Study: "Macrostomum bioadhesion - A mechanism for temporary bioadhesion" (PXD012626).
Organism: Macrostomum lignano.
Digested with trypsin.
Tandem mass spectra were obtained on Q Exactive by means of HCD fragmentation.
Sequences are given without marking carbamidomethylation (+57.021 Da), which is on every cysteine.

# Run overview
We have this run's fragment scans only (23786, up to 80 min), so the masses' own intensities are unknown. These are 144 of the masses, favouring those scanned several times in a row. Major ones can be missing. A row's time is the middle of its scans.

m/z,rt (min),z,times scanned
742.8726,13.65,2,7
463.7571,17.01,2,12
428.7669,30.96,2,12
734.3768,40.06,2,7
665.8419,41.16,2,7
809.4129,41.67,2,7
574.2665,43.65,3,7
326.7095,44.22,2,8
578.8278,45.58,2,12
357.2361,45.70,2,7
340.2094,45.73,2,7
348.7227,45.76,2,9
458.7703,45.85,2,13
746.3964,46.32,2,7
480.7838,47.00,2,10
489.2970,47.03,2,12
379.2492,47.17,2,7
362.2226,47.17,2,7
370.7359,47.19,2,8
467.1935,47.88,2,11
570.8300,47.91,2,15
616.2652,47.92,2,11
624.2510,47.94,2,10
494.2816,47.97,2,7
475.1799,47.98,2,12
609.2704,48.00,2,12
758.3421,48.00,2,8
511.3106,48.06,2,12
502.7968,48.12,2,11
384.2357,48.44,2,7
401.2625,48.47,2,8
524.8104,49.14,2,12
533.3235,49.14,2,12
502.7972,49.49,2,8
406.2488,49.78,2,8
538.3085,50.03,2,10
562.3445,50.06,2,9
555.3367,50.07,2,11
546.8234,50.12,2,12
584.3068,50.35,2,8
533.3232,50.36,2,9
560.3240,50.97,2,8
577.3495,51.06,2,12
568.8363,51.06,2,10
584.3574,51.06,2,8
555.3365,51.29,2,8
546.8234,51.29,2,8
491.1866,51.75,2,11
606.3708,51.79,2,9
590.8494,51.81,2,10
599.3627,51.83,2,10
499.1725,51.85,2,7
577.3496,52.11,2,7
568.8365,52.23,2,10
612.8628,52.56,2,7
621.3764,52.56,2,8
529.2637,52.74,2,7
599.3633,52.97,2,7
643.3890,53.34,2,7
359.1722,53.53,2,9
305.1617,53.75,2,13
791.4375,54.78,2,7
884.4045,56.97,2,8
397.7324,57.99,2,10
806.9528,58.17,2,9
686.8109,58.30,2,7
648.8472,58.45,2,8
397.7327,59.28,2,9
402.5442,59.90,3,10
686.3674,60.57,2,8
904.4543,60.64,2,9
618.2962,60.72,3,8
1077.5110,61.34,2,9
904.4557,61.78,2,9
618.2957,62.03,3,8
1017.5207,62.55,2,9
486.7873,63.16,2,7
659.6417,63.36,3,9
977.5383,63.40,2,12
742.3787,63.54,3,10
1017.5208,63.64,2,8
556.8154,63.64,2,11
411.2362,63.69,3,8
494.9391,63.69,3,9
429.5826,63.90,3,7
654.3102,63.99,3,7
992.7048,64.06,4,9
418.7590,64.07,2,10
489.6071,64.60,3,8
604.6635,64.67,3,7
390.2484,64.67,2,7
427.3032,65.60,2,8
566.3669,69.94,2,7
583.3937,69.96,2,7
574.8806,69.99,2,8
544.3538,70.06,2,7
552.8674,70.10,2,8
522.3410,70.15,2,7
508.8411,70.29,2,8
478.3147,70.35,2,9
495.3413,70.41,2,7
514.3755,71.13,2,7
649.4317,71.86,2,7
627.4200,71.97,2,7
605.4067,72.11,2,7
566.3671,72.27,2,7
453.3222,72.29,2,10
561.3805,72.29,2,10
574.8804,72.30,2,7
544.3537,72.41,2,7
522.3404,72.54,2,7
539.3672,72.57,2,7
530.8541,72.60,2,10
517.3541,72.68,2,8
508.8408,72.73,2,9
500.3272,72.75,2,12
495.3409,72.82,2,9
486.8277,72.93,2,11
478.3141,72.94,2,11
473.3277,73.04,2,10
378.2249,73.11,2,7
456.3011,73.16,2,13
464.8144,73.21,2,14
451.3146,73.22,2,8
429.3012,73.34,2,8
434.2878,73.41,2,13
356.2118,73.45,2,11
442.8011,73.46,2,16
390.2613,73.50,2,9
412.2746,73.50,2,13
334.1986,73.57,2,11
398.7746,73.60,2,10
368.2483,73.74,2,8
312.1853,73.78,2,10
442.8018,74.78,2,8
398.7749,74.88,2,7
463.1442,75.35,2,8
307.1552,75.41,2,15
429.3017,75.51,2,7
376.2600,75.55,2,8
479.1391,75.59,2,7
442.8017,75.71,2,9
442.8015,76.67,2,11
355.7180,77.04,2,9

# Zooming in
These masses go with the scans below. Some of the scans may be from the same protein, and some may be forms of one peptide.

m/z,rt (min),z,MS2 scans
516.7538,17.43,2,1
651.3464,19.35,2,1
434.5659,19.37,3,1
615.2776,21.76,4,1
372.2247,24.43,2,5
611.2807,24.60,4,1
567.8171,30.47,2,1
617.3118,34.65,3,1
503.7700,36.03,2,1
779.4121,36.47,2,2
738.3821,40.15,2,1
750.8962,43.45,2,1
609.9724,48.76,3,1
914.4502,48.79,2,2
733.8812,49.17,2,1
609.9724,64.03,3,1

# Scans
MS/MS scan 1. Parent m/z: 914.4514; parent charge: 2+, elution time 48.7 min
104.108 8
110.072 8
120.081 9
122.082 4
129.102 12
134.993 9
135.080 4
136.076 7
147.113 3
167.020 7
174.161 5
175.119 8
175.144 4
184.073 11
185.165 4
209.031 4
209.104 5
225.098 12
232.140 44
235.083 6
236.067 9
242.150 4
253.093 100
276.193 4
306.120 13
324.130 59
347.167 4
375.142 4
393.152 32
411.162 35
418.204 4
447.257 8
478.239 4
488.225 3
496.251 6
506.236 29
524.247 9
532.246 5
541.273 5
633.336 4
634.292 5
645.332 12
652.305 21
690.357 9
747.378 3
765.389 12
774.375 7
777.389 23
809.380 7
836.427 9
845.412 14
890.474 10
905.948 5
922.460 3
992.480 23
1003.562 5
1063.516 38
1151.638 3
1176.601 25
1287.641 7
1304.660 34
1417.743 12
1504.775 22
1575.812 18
Peptide matches:
  DHASIQLAFAELNADGR (almost certain, 99%)
From: NAC-A/B domain-containing protein (A0A1I8H889)
Identified fragments:
110.072 imm H
120.081 imm F
175.119 y1+
209.104 HA internal
225.098 a2+
232.140 y2+
235.083 b2-H2O+
242.150 IQ internal
253.093 b2+
306.120 b3-H2O+
324.130 b3+
347.167 y3+
393.152 b4-H2O+
411.162 b4+
418.204 y4+
488.225 y9-NH3++
496.251 a5+
506.236 b5-H2O+
524.247 b5+
532.246 y5+
634.292 b6-H2O+
645.332 y6+
652.305 b6+
747.378 b7-H2O+
765.389 b7+
774.375 y7+
836.427 b8+
845.412 y8+
905.948 precursor-NH3++
992.480 y9+
1063.516 y10+
1176.601 y11+
1287.641 y12-NH3+
1304.660 y12+
1417.743 y13+
1504.775 y14+
1575.812 y15+

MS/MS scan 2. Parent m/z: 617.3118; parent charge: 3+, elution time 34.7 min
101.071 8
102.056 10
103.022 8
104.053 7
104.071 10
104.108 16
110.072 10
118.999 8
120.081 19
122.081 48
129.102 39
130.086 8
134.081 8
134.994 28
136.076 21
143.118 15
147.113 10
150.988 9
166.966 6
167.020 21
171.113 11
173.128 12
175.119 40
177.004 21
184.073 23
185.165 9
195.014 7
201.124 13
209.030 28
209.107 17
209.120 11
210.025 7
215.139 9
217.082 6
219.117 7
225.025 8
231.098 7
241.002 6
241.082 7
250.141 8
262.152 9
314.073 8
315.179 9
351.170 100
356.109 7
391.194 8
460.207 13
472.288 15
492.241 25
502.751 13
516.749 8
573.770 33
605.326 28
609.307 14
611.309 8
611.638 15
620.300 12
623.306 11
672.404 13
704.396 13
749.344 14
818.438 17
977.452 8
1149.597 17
Peptide matches:
  RRGESDMSLNVLTSER (almost certain, 99%)
From: NAC-A/B domain-containing protein (A0A1I8H889)
Identified fragments:
102.056 imm E
104.053 imm M
175.119 y1+
250.141 b4++
351.170 b6++
391.194 y3+
460.207 b8++
492.241 y4+
516.749 b9++
573.770 b10++
605.326 y5+
611.309 precursor-H2O+++
611.638 precursor-NH3+++
623.306 b11++
704.396 y6+
818.438 y7+
1149.597 y10+

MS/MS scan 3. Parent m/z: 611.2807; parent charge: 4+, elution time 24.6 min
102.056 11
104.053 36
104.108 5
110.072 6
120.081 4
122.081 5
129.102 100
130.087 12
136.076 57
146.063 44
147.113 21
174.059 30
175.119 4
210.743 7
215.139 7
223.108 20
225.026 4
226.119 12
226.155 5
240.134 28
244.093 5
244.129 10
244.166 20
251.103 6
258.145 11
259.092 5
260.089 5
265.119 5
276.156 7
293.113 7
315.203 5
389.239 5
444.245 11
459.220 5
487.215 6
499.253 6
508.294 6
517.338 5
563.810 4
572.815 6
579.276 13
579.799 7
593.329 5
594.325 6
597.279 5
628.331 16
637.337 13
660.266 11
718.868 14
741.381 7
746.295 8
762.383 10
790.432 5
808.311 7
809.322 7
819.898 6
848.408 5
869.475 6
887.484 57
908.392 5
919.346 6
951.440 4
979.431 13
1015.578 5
Peptide matches:
  [+42.0106]-MDKNESGDSYEEKPGSEKLEK (almost certain, 99%)
From: CSD_1 domain-containing protein (A0A1I8H9R0)
Identified fragments:
102.056 imm E
104.053 imm M
129.102 y1-H2O+
130.087 y1-NH3+
136.076 imm Y
146.063 a1+
147.113 y1+
174.059 b1+
223.108 SY-CO internal
226.155 KP internal
244.093 NE internal
244.129 DK internal
251.103 SY internal
258.145 y2-H2O+
259.092 EE internal
260.089 SGD internal
265.119 YE-CO internal
276.156 y2+
293.113 YE internal
389.239 y3+
444.245 y8++
459.220 KNES internal
487.215 DKNE internal
499.253 PGSEK internal
508.294 y9++
517.338 y4+
563.810 y10-H2O++
572.815 y10++
628.331 y11-H2O++
637.337 y11++
660.266 b5+
718.868 y12++
762.383 y13++
790.432 y7+
819.898 y14++
848.408 y15++
869.475 y8-H2O+
887.484 y8+
919.346 b8+
1015.578 y9+

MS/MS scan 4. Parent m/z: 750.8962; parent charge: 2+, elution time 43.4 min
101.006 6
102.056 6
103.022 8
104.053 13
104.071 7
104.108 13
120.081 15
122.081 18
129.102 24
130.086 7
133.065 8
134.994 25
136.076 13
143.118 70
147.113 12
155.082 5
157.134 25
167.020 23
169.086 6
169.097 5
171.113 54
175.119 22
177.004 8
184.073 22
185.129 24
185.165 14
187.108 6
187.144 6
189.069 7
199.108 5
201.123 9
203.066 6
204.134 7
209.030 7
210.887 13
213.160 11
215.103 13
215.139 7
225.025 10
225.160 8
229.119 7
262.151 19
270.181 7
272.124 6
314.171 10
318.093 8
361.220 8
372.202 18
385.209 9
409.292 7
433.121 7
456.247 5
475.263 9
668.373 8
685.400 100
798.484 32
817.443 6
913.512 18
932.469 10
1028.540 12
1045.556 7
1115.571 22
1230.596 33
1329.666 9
Peptide matches:
  ALEAAIDSVNQELK (highly likely, 85%)
From: FERM domain-containing protein (BOX15_Mlig000767g5, A0A267H6S9)
Identified fragments:
102.056 imm E
129.102 y1-H2O+
130.086 y1-NH3+
147.113 y1+
157.134 a2+
185.129 b2+
314.171 b3+
385.209 b4+
456.247 b5+
817.443 y7+
932.469 y8+
1045.556 y9+

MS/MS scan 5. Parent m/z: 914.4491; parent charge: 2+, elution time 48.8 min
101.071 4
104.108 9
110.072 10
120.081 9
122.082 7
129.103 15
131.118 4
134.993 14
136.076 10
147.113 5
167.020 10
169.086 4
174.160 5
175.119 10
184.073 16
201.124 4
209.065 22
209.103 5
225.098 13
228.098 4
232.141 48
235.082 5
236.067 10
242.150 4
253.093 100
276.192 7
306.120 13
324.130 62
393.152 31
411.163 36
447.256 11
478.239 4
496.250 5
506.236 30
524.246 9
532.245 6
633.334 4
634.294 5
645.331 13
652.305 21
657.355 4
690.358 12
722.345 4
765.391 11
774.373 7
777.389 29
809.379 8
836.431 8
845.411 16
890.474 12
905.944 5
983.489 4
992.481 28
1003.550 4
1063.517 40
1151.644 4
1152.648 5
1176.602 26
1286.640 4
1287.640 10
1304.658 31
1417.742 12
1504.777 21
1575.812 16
Same precursor as scan 1 and at about the same time. Shared peaks include that scan's y8+, y9+, y10+, y11+, y12+, y13+, y14+ and y15+.
Peptide matches:
  DHASIQLAFAELNADGR (highly likely, 90%)
From: NAC-A/B domain-containing protein (A0A1I8H889)
Identified fragments:
101.071 imm Q
110.072 imm H
120.081 imm F
175.119 y1+
201.124 SI internal
209.103 HA internal
225.098 a2+
232.141 y2+
235.082 b2-H2O+
242.150 IQ internal
253.093 b2+
306.120 b3-H2O+
324.130 b3+
393.152 b4-H2O+
411.163 b4+
496.250 a5+
506.236 b5-H2O+
524.246 b5+
532.245 y5+
634.294 b6-H2O+
645.331 y6+
652.305 b6+
765.391 b7+
774.373 y7+
836.431 b8+
845.411 y8+
905.944 precursor-NH3++
983.489 b9+
992.481 y9+
1063.517 y10+
1176.602 y11+
1286.640 y12-H2O+
1287.640 y12-NH3+
1304.658 y12+
1417.742 y13+
1504.777 y14+
1575.812 y15+

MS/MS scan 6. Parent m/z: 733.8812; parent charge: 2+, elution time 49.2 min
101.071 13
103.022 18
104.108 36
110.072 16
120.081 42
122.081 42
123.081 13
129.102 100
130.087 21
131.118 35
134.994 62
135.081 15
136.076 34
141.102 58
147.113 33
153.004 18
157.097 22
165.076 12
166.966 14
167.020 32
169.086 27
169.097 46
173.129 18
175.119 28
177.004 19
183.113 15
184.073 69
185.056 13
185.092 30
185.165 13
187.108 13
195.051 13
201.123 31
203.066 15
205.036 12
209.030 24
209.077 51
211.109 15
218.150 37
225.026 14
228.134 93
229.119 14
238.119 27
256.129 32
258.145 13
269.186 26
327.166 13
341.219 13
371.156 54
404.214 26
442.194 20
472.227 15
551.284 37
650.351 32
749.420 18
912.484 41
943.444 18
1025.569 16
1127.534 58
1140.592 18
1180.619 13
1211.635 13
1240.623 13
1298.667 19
Peptide matches:
  APSADIYVVFGEAK (almost certain, 99%)
From: NAC-A/B domain-containing protein (A0A1I8H889)
Identified fragments:
120.081 imm F
129.102 y1-H2O+
130.087 y1-NH3+
136.076 imm Y
141.102 a2+
147.113 y1+
169.097 b2+
201.123 y2-NH3+
218.150 y2+
228.134 a3+
238.119 b3-H2O+
256.129 b3+
327.166 b4+
371.156 PSAD internal
404.214 y4+
442.194 b5+
551.284 y5+
650.351 y6+
749.420 y7+
912.484 y8+
1025.569 y9+
1140.592 y10+
1211.635 y11+
1298.667 y12+

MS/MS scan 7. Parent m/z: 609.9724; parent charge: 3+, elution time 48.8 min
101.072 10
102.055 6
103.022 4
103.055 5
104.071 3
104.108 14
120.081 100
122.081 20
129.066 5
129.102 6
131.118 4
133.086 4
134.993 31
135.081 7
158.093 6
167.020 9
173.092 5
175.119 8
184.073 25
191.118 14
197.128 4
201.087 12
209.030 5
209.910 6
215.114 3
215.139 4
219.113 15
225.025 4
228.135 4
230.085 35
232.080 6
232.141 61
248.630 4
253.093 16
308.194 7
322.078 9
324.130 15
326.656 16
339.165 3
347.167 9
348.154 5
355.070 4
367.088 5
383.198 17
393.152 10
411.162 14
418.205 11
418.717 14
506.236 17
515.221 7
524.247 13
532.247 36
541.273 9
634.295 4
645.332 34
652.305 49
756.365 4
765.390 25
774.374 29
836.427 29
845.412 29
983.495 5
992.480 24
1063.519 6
The same neutral mass as scan 1, in a different charge state and at about the same time. The peaks in common include that scan's y3+, y4+, y5+, y6+, y7+, y8+, y9+ and y10+.
Peptide matches:
  DHASIQLAFAELNADGR (almost certain, 99%)
From: NAC-A/B domain-containing protein (A0A1I8H889)
Identified fragments:
101.072 imm Q
102.055 imm E
120.081 imm F
158.093 y1-NH3+
173.092 AE-CO internal
175.119 y1+
191.118 AF-CO internal
201.087 AE internal
215.114 y2-NH3+
219.113 AF internal
228.135 LN internal
232.141 y2+
253.093 b2+
324.130 b3+
326.656 b6++
347.167 y3+
348.154 FAE internal
383.198 b7++
393.152 b4-H2O+
411.162 b4+
418.205 y4+
418.717 b8++
506.236 b5-H2O+
515.221 y5-NH3+
524.247 b5+
532.247 y5+
634.295 b6-H2O+
645.332 y6+
652.305 b6+
756.365 y7-H2O+
765.390 b7+
774.374 y7+
836.427 b8+
845.412 y8+
983.495 b9+
992.480 y9+
1063.519 y10+

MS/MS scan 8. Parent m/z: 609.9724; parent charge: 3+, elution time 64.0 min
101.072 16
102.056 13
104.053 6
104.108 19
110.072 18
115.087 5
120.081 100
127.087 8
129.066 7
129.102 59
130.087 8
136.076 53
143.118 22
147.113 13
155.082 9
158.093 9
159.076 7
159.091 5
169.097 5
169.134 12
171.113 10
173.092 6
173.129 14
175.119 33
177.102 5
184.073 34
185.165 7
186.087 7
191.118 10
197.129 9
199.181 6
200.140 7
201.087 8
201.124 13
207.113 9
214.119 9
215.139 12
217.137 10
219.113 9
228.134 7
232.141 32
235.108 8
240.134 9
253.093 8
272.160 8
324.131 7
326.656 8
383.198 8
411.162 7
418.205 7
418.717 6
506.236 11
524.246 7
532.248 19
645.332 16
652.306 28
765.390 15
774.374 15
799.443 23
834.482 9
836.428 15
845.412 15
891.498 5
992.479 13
The same precursor as scan 7, but 15 min later. Recurring here: scan 7's y1+, y2+, y4+, y5+, y6+, y7+, y8+ and y9+.
Peptide matches:
  DHASIQLAFAELNADGR (almost certain, 99%)
From: NAC-A/B domain-containing protein (A0A1I8H889)
Identified fragments:
101.072 imm Q
102.056 imm E
110.072 imm H
120.081 imm F
158.093 y1-NH3+
159.076 AS internal
173.092 AE-CO internal
173.129 SI-CO internal
175.119 y1+
186.087 NA internal
191.118 AF-CO internal
200.140 LN-CO internal
201.087 AE internal
201.124 SI internal
219.113 AF internal
228.134 LN internal
232.141 y2+
253.093 b2+
272.160 ASI internal
324.131 b3+
326.656 b6++
383.198 b7++
411.162 b4+
418.205 y4+
418.717 b8++
506.236 b5-H2O+
524.246 b5+
532.248 y5+
645.332 y6+
652.306 b6+
765.390 b7+
774.374 y7+
836.428 b8+
845.412 y8+
992.479 y9+

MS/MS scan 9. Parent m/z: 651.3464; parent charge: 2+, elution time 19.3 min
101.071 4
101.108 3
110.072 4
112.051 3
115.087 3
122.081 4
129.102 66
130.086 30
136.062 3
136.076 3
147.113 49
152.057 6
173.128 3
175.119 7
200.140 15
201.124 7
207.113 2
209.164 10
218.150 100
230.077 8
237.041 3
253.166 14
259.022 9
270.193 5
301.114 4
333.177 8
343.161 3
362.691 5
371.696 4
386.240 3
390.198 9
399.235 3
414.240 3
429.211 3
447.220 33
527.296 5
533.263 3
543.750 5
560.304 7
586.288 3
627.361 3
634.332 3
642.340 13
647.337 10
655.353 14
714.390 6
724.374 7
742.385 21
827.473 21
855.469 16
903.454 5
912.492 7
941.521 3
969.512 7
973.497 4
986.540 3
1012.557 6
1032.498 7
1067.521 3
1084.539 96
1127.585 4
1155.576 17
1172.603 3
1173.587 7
Peptide matches:
  LREGAQSIGGDAK (almost certain, 99%)
From: NAC-A/B domain-containing protein (A0A1I8H889)
Identified fragments:
101.071 imm Q
101.108 imm K
129.102 y1-H2O+
130.086 y1-NH3+
147.113 y1+
200.140 y2-H2O+
201.124 y2-NH3+
218.150 y2+
230.077 GGD internal
253.166 b2-NH3+
270.193 b2+
301.114 GGDA internal
333.177 y3+
343.161 IGGD internal
362.691 b7-H2O++
371.696 b7++
390.198 y4+
399.235 b3+
429.211 y5-H2O+
447.220 y5+
527.296 b5+
560.304 y6+
586.288 y12-NH3++
627.361 a6+
642.340 precursor-H2O++
647.337 y7+
655.353 b6+
714.390 a7+
724.374 b7-H2O+
742.385 b7+
827.473 a8+
855.469 b8+
903.454 y10+
912.492 b9+
941.521 a10+
969.512 b10+
1032.498 y11+
1067.521 b11-NH3+
1084.539 b11+
1127.585 a12+
1155.576 b12+

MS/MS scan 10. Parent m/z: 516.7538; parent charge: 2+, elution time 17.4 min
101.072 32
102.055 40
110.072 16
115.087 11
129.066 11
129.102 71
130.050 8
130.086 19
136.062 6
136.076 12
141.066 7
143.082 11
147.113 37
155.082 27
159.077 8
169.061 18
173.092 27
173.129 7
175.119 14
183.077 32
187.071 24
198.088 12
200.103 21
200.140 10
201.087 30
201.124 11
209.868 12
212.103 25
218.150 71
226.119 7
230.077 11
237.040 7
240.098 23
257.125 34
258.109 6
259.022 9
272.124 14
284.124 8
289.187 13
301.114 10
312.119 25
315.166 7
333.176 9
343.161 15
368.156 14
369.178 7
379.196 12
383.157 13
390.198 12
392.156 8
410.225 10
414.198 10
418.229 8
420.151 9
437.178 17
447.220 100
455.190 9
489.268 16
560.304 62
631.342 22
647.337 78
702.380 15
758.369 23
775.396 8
Relative to scan 9, the neutral mass is about 269.19 Da lighter. Recurring here: that scan's y1+, y2+, y3+, y4+, y5+, y6+ and y7+. Shifted by that mass: that scan's b5+ to 258.109 (b3+ here).
Peptide matches:
  EGAQSIGGDAK (almost certain, 99%)
From: NAC-A/B domain-containing protein (A0A1I8H889)
Identified fragments:
101.072 imm Q
102.055 a1+
129.066 GA internal
129.102 y1-H2O+
130.086 y1-NH3+
147.113 y1+
159.077 a2+
169.061 b2-H2O+
187.071 b2+
200.103 AQ internal
200.140 y2-H2O+
201.124 y2-NH3+
218.150 y2+
230.077 GGD internal
240.098 b3-H2O+
257.125 GAQ internal
258.109 b3+
301.114 GGDA internal
315.166 y3-H2O+
333.176 y3+
343.161 IGGD internal
368.156 b4-H2O+
379.196 y8-H2O++
390.198 y4+
447.220 y5+
455.190 b5-H2O+
560.304 y6+
647.337 y7+
758.369 y8-NH3+
775.396 y8+

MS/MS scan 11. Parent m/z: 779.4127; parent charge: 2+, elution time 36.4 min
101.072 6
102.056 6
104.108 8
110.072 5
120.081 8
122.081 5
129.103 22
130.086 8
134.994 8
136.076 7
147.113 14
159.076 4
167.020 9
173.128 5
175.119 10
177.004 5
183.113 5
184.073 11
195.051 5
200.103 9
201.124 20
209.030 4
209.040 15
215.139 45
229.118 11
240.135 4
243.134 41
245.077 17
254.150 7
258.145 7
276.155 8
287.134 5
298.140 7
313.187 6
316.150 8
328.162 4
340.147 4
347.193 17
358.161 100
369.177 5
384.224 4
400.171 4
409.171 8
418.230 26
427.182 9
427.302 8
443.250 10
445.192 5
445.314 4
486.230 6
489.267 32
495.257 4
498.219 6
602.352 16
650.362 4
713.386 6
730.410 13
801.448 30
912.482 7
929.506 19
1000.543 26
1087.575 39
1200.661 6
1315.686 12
Peptide matches:
  IEDLSAQAQIAAAEK (almost certain, 99%)
From: NAC-A/B domain-containing protein (A0A1I8H889)
Identified fragments:
101.072 imm Q
102.056 imm E
129.103 y1-H2O+
130.086 y1-NH3+
147.113 y1+
159.076 SA internal
173.128 LS-CO internal
183.113 LS-H2O internal
200.103 AQ internal
201.124 LS internal
215.139 a2+
229.118 DL internal
243.134 b2+
245.077 ED internal
258.145 y2-H2O+
276.155 y2+
287.134 SAQ internal
298.140 DLS-H2O internal
313.187 AQI internal
316.150 DLS internal
328.162 QAQ internal
340.147 b3-H2O+
347.193 y3+
358.161 b3+
384.224 AQIA internal
418.230 y4+
445.192 EDLS internal
489.267 y5+
602.352 y6+
713.386 y7-NH3+
730.410 y7+
801.448 y8+
912.482 y9-NH3+
929.506 y9+
1000.543 y10+
1087.575 y11+
1200.661 y12+
1315.686 y13+

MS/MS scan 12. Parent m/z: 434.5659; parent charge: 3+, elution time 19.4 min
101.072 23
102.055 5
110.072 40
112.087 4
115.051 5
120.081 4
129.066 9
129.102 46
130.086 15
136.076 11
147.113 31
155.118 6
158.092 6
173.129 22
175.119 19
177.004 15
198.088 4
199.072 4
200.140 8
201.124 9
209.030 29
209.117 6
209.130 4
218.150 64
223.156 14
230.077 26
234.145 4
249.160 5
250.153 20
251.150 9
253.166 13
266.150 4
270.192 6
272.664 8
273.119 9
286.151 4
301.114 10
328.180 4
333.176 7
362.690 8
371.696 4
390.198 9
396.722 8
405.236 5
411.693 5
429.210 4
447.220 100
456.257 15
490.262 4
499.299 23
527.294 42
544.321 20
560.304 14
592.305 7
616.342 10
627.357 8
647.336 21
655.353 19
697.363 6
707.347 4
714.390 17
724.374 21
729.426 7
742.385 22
The same neutral mass as scan 9, at another charge and at about the same time. Recurring here: scan 9's b7++, y1+, y2+, y3+, y4+, y5+, y6+ and y7+.
Peptide matches:
  LREGAQSIGGDAK (almost certain, 99%)
From: NAC-A/B domain-containing protein (A0A1I8H889)
Identified fragments:
101.072 imm Q
102.055 imm E
112.087 imm R-NH3
115.051 GG internal
129.066 GA internal
129.102 y1-H2O+
130.086 y1-NH3+
147.113 y1+
200.140 y2-H2O+
201.124 y2-NH3+
218.150 y2+
230.077 GGD internal
253.166 b2-NH3+
270.192 b2+
286.151 RE internal
301.114 GGDA internal
328.180 b6++
333.176 y3+
362.690 b7-H2O++
371.696 b7++
390.198 y4+
429.210 y5-H2O+
447.220 y5+
456.257 b4+
499.299 a5+
527.294 b5+
560.304 y6+
627.357 a6+
647.336 y7+
655.353 b6+
714.390 a7+
724.374 b7-H2O+
742.385 b7+

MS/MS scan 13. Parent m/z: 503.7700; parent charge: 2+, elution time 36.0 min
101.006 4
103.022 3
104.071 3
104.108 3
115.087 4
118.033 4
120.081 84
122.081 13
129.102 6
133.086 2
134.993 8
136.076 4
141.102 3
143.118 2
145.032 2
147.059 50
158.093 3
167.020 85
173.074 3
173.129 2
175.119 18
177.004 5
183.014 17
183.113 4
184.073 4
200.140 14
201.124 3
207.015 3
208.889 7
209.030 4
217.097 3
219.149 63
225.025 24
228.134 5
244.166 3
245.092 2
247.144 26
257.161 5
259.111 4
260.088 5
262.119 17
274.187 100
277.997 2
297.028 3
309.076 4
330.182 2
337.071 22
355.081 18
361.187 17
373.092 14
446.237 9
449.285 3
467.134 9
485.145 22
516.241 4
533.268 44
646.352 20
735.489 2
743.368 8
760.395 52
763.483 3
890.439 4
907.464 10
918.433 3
Peptide matches:
  VFNISGDVR (almost certain, 99%)
From: NAC-A/B domain-containing protein (A0A1I8H889)
Identified fragments:
120.081 imm F
158.093 y1-NH3+
173.129 IS-CO internal
175.119 y1+
183.113 IS-H2O internal
200.140 NI-CO internal
201.124 IS internal
219.149 a2+
228.134 NI internal
247.144 b2+
257.161 y2-NH3+
260.088 SGD internal
262.119 FN internal
274.187 y2+
361.187 b3+
446.237 y4+
516.241 y5-NH3+
533.268 y5+
646.352 y6+
743.368 y7-NH3+
760.395 y7+
890.439 y8-NH3+
907.464 y8+

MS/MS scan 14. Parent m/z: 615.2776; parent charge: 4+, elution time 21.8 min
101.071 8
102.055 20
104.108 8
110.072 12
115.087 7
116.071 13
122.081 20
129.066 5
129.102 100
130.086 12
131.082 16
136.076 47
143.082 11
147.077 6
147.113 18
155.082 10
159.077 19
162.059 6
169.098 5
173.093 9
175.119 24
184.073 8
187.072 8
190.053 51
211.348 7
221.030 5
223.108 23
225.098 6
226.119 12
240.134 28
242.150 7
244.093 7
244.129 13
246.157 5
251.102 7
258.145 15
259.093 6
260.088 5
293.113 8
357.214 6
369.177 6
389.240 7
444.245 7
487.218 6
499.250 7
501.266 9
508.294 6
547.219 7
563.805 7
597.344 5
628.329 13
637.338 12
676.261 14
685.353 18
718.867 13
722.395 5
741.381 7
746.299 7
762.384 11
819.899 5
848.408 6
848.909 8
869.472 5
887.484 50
Relative to scan 3, this peptide measures about 15.99 Da heavier. Shared peaks include scan 3's y8+, y8++, y9++, y11++, y12++, y13++, y14++ and y15++. Moved by the same mass: that scan's b5+ to 676.261.
Peptide matches:
  [+42.0106]-M[+15.9949]DKNESGDSYEEKPGSEKLEK (almost certain, 99%)
From: CSD_1 domain-containing protein (A0A1I8H9R0)
Identified fragments:
102.055 imm E
129.102 y1-H2O+
130.086 y1-NH3+
136.076 imm Y
147.113 y1+
162.059 a1+
190.053 b1+
258.145 y2-H2O+
260.088 SGD internal
369.177 b3-CH4SO+
389.240 y3+
444.245 y8++
487.218 DKNE internal
499.250 PGSEK internal
508.294 y9++
547.219 b4+
563.805 y10-H2O++
628.329 y11-H2O++
637.338 y11++
676.261 b5+
718.867 y12++
762.384 y13++
819.899 y14++
848.408 y15++
848.909 y15++ isotope
869.472 y8-H2O+
887.484 y8+

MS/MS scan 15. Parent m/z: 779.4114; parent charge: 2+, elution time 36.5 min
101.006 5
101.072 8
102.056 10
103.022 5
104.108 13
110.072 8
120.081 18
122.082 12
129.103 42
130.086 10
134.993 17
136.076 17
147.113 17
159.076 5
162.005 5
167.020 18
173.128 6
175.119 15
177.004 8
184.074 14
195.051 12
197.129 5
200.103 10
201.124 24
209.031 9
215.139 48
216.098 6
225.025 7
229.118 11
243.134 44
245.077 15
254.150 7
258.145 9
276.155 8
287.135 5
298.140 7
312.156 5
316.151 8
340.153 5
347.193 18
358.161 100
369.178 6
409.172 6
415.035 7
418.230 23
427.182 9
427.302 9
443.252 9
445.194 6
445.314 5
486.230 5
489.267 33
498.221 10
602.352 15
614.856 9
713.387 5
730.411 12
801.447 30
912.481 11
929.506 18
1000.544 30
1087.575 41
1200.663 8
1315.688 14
The same precursor as scan 11 and at about the same time. Recurring here: scan 11's y6+, y7+, y8+, y9+, y10+, y11+, y12+ and y13+.
Peptide matches:
  IEDLSAQAQIAAAEK (almost certain, 99%)
From: NAC-A/B domain-containing protein (A0A1I8H889)
Identified fragments:
101.072 imm Q
102.056 imm E
129.103 y1-H2O+
130.086 y1-NH3+
147.113 y1+
159.076 SA internal
173.128 LS-CO internal
200.103 AQ internal
201.124 LS internal
215.139 a2+
229.118 DL internal
243.134 b2+
245.077 ED internal
258.145 y2-H2O+
276.155 y2+
287.135 SAQ internal
298.140 DLS-H2O internal
316.151 DLS internal
340.153 b3-H2O+
347.193 y3+
358.161 b3+
418.230 y4+
445.194 EDLS internal
489.267 y5+
602.352 y6+
713.387 y7-NH3+
730.411 y7+
801.447 y8+
912.481 y9-NH3+
929.506 y9+
1000.544 y10+
1087.575 y11+
1200.663 y12+
1315.688 y13+

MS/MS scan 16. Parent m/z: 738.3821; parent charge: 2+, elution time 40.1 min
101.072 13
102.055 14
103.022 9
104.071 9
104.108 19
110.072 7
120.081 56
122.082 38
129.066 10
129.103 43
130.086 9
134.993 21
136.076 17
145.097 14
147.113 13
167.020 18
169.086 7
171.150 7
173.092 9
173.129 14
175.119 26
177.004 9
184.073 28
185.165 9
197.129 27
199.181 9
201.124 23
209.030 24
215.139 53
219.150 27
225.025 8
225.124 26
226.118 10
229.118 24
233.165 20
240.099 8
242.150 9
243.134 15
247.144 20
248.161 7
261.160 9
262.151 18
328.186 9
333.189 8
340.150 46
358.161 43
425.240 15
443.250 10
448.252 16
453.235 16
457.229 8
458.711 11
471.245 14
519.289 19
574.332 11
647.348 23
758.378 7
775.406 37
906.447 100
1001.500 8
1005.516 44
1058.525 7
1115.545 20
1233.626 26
Peptide matches:
  EIDLVMQQASVSR (almost certain, 99%)
From: NAC-A/B domain-containing protein (A0A1I8H889)
Identified fragments:
101.072 imm Q
102.055 a1+
175.119 y1+
201.124 ID-CO internal
215.139 a2+
225.124 b2-H2O+
229.118 ID internal
243.134 b2+
262.151 y2+
328.186 DLV internal
340.150 b3-H2O+
358.161 b3+
443.250 a4+
448.252 y4+
453.235 b4-H2O+
471.245 b4+
519.289 y5+
647.348 y6+
758.378 y7-NH3+
775.406 y7+
906.447 y8+
1005.516 y9+
1115.545 b10+
1233.626 y11+
Looks chimeric with: FVIGGPQSDAGLTGR (2+, m/z 737.89): b2+ 247.144, y3+ 333.189, y6+ 574.332, y10+ 1001.500, y11+ 1058.525

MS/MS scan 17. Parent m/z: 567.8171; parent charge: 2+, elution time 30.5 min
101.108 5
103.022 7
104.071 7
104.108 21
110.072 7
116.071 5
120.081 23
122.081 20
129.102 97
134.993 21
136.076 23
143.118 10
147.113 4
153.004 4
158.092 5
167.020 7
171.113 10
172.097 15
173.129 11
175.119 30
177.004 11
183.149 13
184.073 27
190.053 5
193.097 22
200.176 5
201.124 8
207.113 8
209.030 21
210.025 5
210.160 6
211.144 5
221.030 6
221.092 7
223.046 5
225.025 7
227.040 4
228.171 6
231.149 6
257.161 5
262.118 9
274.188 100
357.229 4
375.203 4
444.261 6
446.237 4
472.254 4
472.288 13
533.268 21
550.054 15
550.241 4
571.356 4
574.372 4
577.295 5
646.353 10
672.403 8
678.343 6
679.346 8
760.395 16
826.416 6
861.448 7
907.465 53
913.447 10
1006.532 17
Compared with scan 13, the neutral mass is about 128.09 Da heavier. The peaks in common include scan 13's y1+, y2+, y4+, y5+, y6+, y7+ and y8+.
Peptide matches:
  KVFNISGDVR (almost certain, 99%)
From: NAC-A/B domain-containing protein (A0A1I8H889)
Identified fragments:
101.108 a1+
120.081 imm F
158.092 y1-NH3+
175.119 y1+
200.176 a2+
210.160 b2-H2O+
211.144 b2-NH3+
228.171 b2+
257.161 y2-NH3+
274.188 y2+
357.229 b3-H2O+
375.203 FNI internal
446.237 y4+
472.254 b4-NH3+
533.268 y5+
646.353 y6+
760.395 y7+
861.448 b8+
907.465 y8+
1006.532 y9+

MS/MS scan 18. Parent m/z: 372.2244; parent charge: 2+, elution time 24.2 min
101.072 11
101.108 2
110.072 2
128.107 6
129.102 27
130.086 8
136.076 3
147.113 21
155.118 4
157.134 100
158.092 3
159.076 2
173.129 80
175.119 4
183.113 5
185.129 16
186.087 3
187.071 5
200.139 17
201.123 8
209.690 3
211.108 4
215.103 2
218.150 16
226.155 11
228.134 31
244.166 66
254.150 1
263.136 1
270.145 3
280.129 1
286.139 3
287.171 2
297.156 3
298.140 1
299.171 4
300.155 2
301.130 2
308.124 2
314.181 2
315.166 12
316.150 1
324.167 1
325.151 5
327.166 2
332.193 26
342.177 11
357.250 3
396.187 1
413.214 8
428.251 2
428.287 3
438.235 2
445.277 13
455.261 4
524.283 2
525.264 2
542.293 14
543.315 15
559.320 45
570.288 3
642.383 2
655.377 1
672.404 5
Peptide matches:
  ALNLNAK (highly likely, 90%)
From: EF-hand domain-containing protein (BOX15_Mlig012703g3, A0A267H0I8)
Identified fragments:
101.108 imm K
129.102 y1-H2O+
130.086 y1-NH3+
147.113 y1+
157.134 a2+
158.092 NA-CO internal
185.129 b2+
186.087 NA internal
200.139 y2-H2O+
201.123 y2-NH3+
218.150 y2+
228.134 LN internal
299.171 b3+
314.181 y3-H2O+
315.166 y3-NH3+
332.193 y3+
342.177 NLN internal
413.214 NLNA internal
428.251 y4-NH3+
445.277 y4+
455.261 LNLN internal
542.293 y5-NH3+
559.320 y5+
655.377 y6-NH3+
672.404 y6+
Looks chimeric with: TVDALPK (2+, m/z 372.22): y2+ 244.166, b3+ 316.150, y3+ 357.250, y4+ 428.287, y5+ 543.315, y6+ 642.383

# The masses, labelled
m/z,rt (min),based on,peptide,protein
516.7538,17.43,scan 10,EGAQSIGGDAK,NAC-A/B domain-containing protein (A0A1I8H889)
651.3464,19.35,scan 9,LREGAQSIGGDAK,NAC-A/B domain-containing protein (A0A1I8H889)
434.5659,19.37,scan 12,LREGAQSIGGDAK,NAC-A/B domain-containing protein (A0A1I8H889)
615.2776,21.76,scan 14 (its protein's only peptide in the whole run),[+42.0106]-M[+15.9949]DKNESGDSYEEKPGSEKLEK,CSD_1 domain-containing protein (A0A1I8H9R0) (rests on one peptide)
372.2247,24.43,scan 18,ALNLNAK,EF-hand domain-containing protein (A0A267H0I8)
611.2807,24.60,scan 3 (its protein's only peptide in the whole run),[+42.0106]-MDKNESGDSYEEKPGSEKLEK,CSD_1 domain-containing protein (A0A1I8H9R0) (rests on one peptide)
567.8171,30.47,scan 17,KVFNISGDVR,NAC-A/B domain-containing protein (A0A1I8H889)
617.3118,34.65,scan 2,RRGESDMSLNVLTSER,NAC-A/B domain-containing protein (A0A1I8H889)
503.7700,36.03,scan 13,VFNISGDVR,NAC-A/B domain-containing protein (A0A1I8H889)
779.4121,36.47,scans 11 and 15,IEDLSAQAQIAAAEK,NAC-A/B domain-containing protein (A0A1I8H889)
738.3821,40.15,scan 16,EIDLVMQQASVSR,NAC-A/B domain-containing protein (A0A1I8H889)
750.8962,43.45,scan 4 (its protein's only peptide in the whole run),ALEAAIDSVNQELK,FERM domain-containing protein (A0A267H6S9) (rests on one peptide)
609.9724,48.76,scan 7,DHASIQLAFAELNADGR,NAC-A/B domain-containing protein (A0A1I8H889)
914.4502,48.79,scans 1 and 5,DHASIQLAFAELNADGR,NAC-A/B domain-containing protein (A0A1I8H889)
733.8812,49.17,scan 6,APSADIYVVFGEAK,NAC-A/B domain-containing protein (A0A1I8H889)
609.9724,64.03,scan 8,DHASIQLAFAELNADGR,NAC-A/B domain-containing protein (A0A1I8H889)

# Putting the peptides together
- Scans 1, 2, 5, 6, 7, 8, 9, 10, 11, 12, 13, 15, 16 and 17: 9 peptides of NAC-A/B domain-containing protein (A0A1I8H889). These scans cover residues 31-47, 53-78, 195-236 and 275-287 of its 310 residues.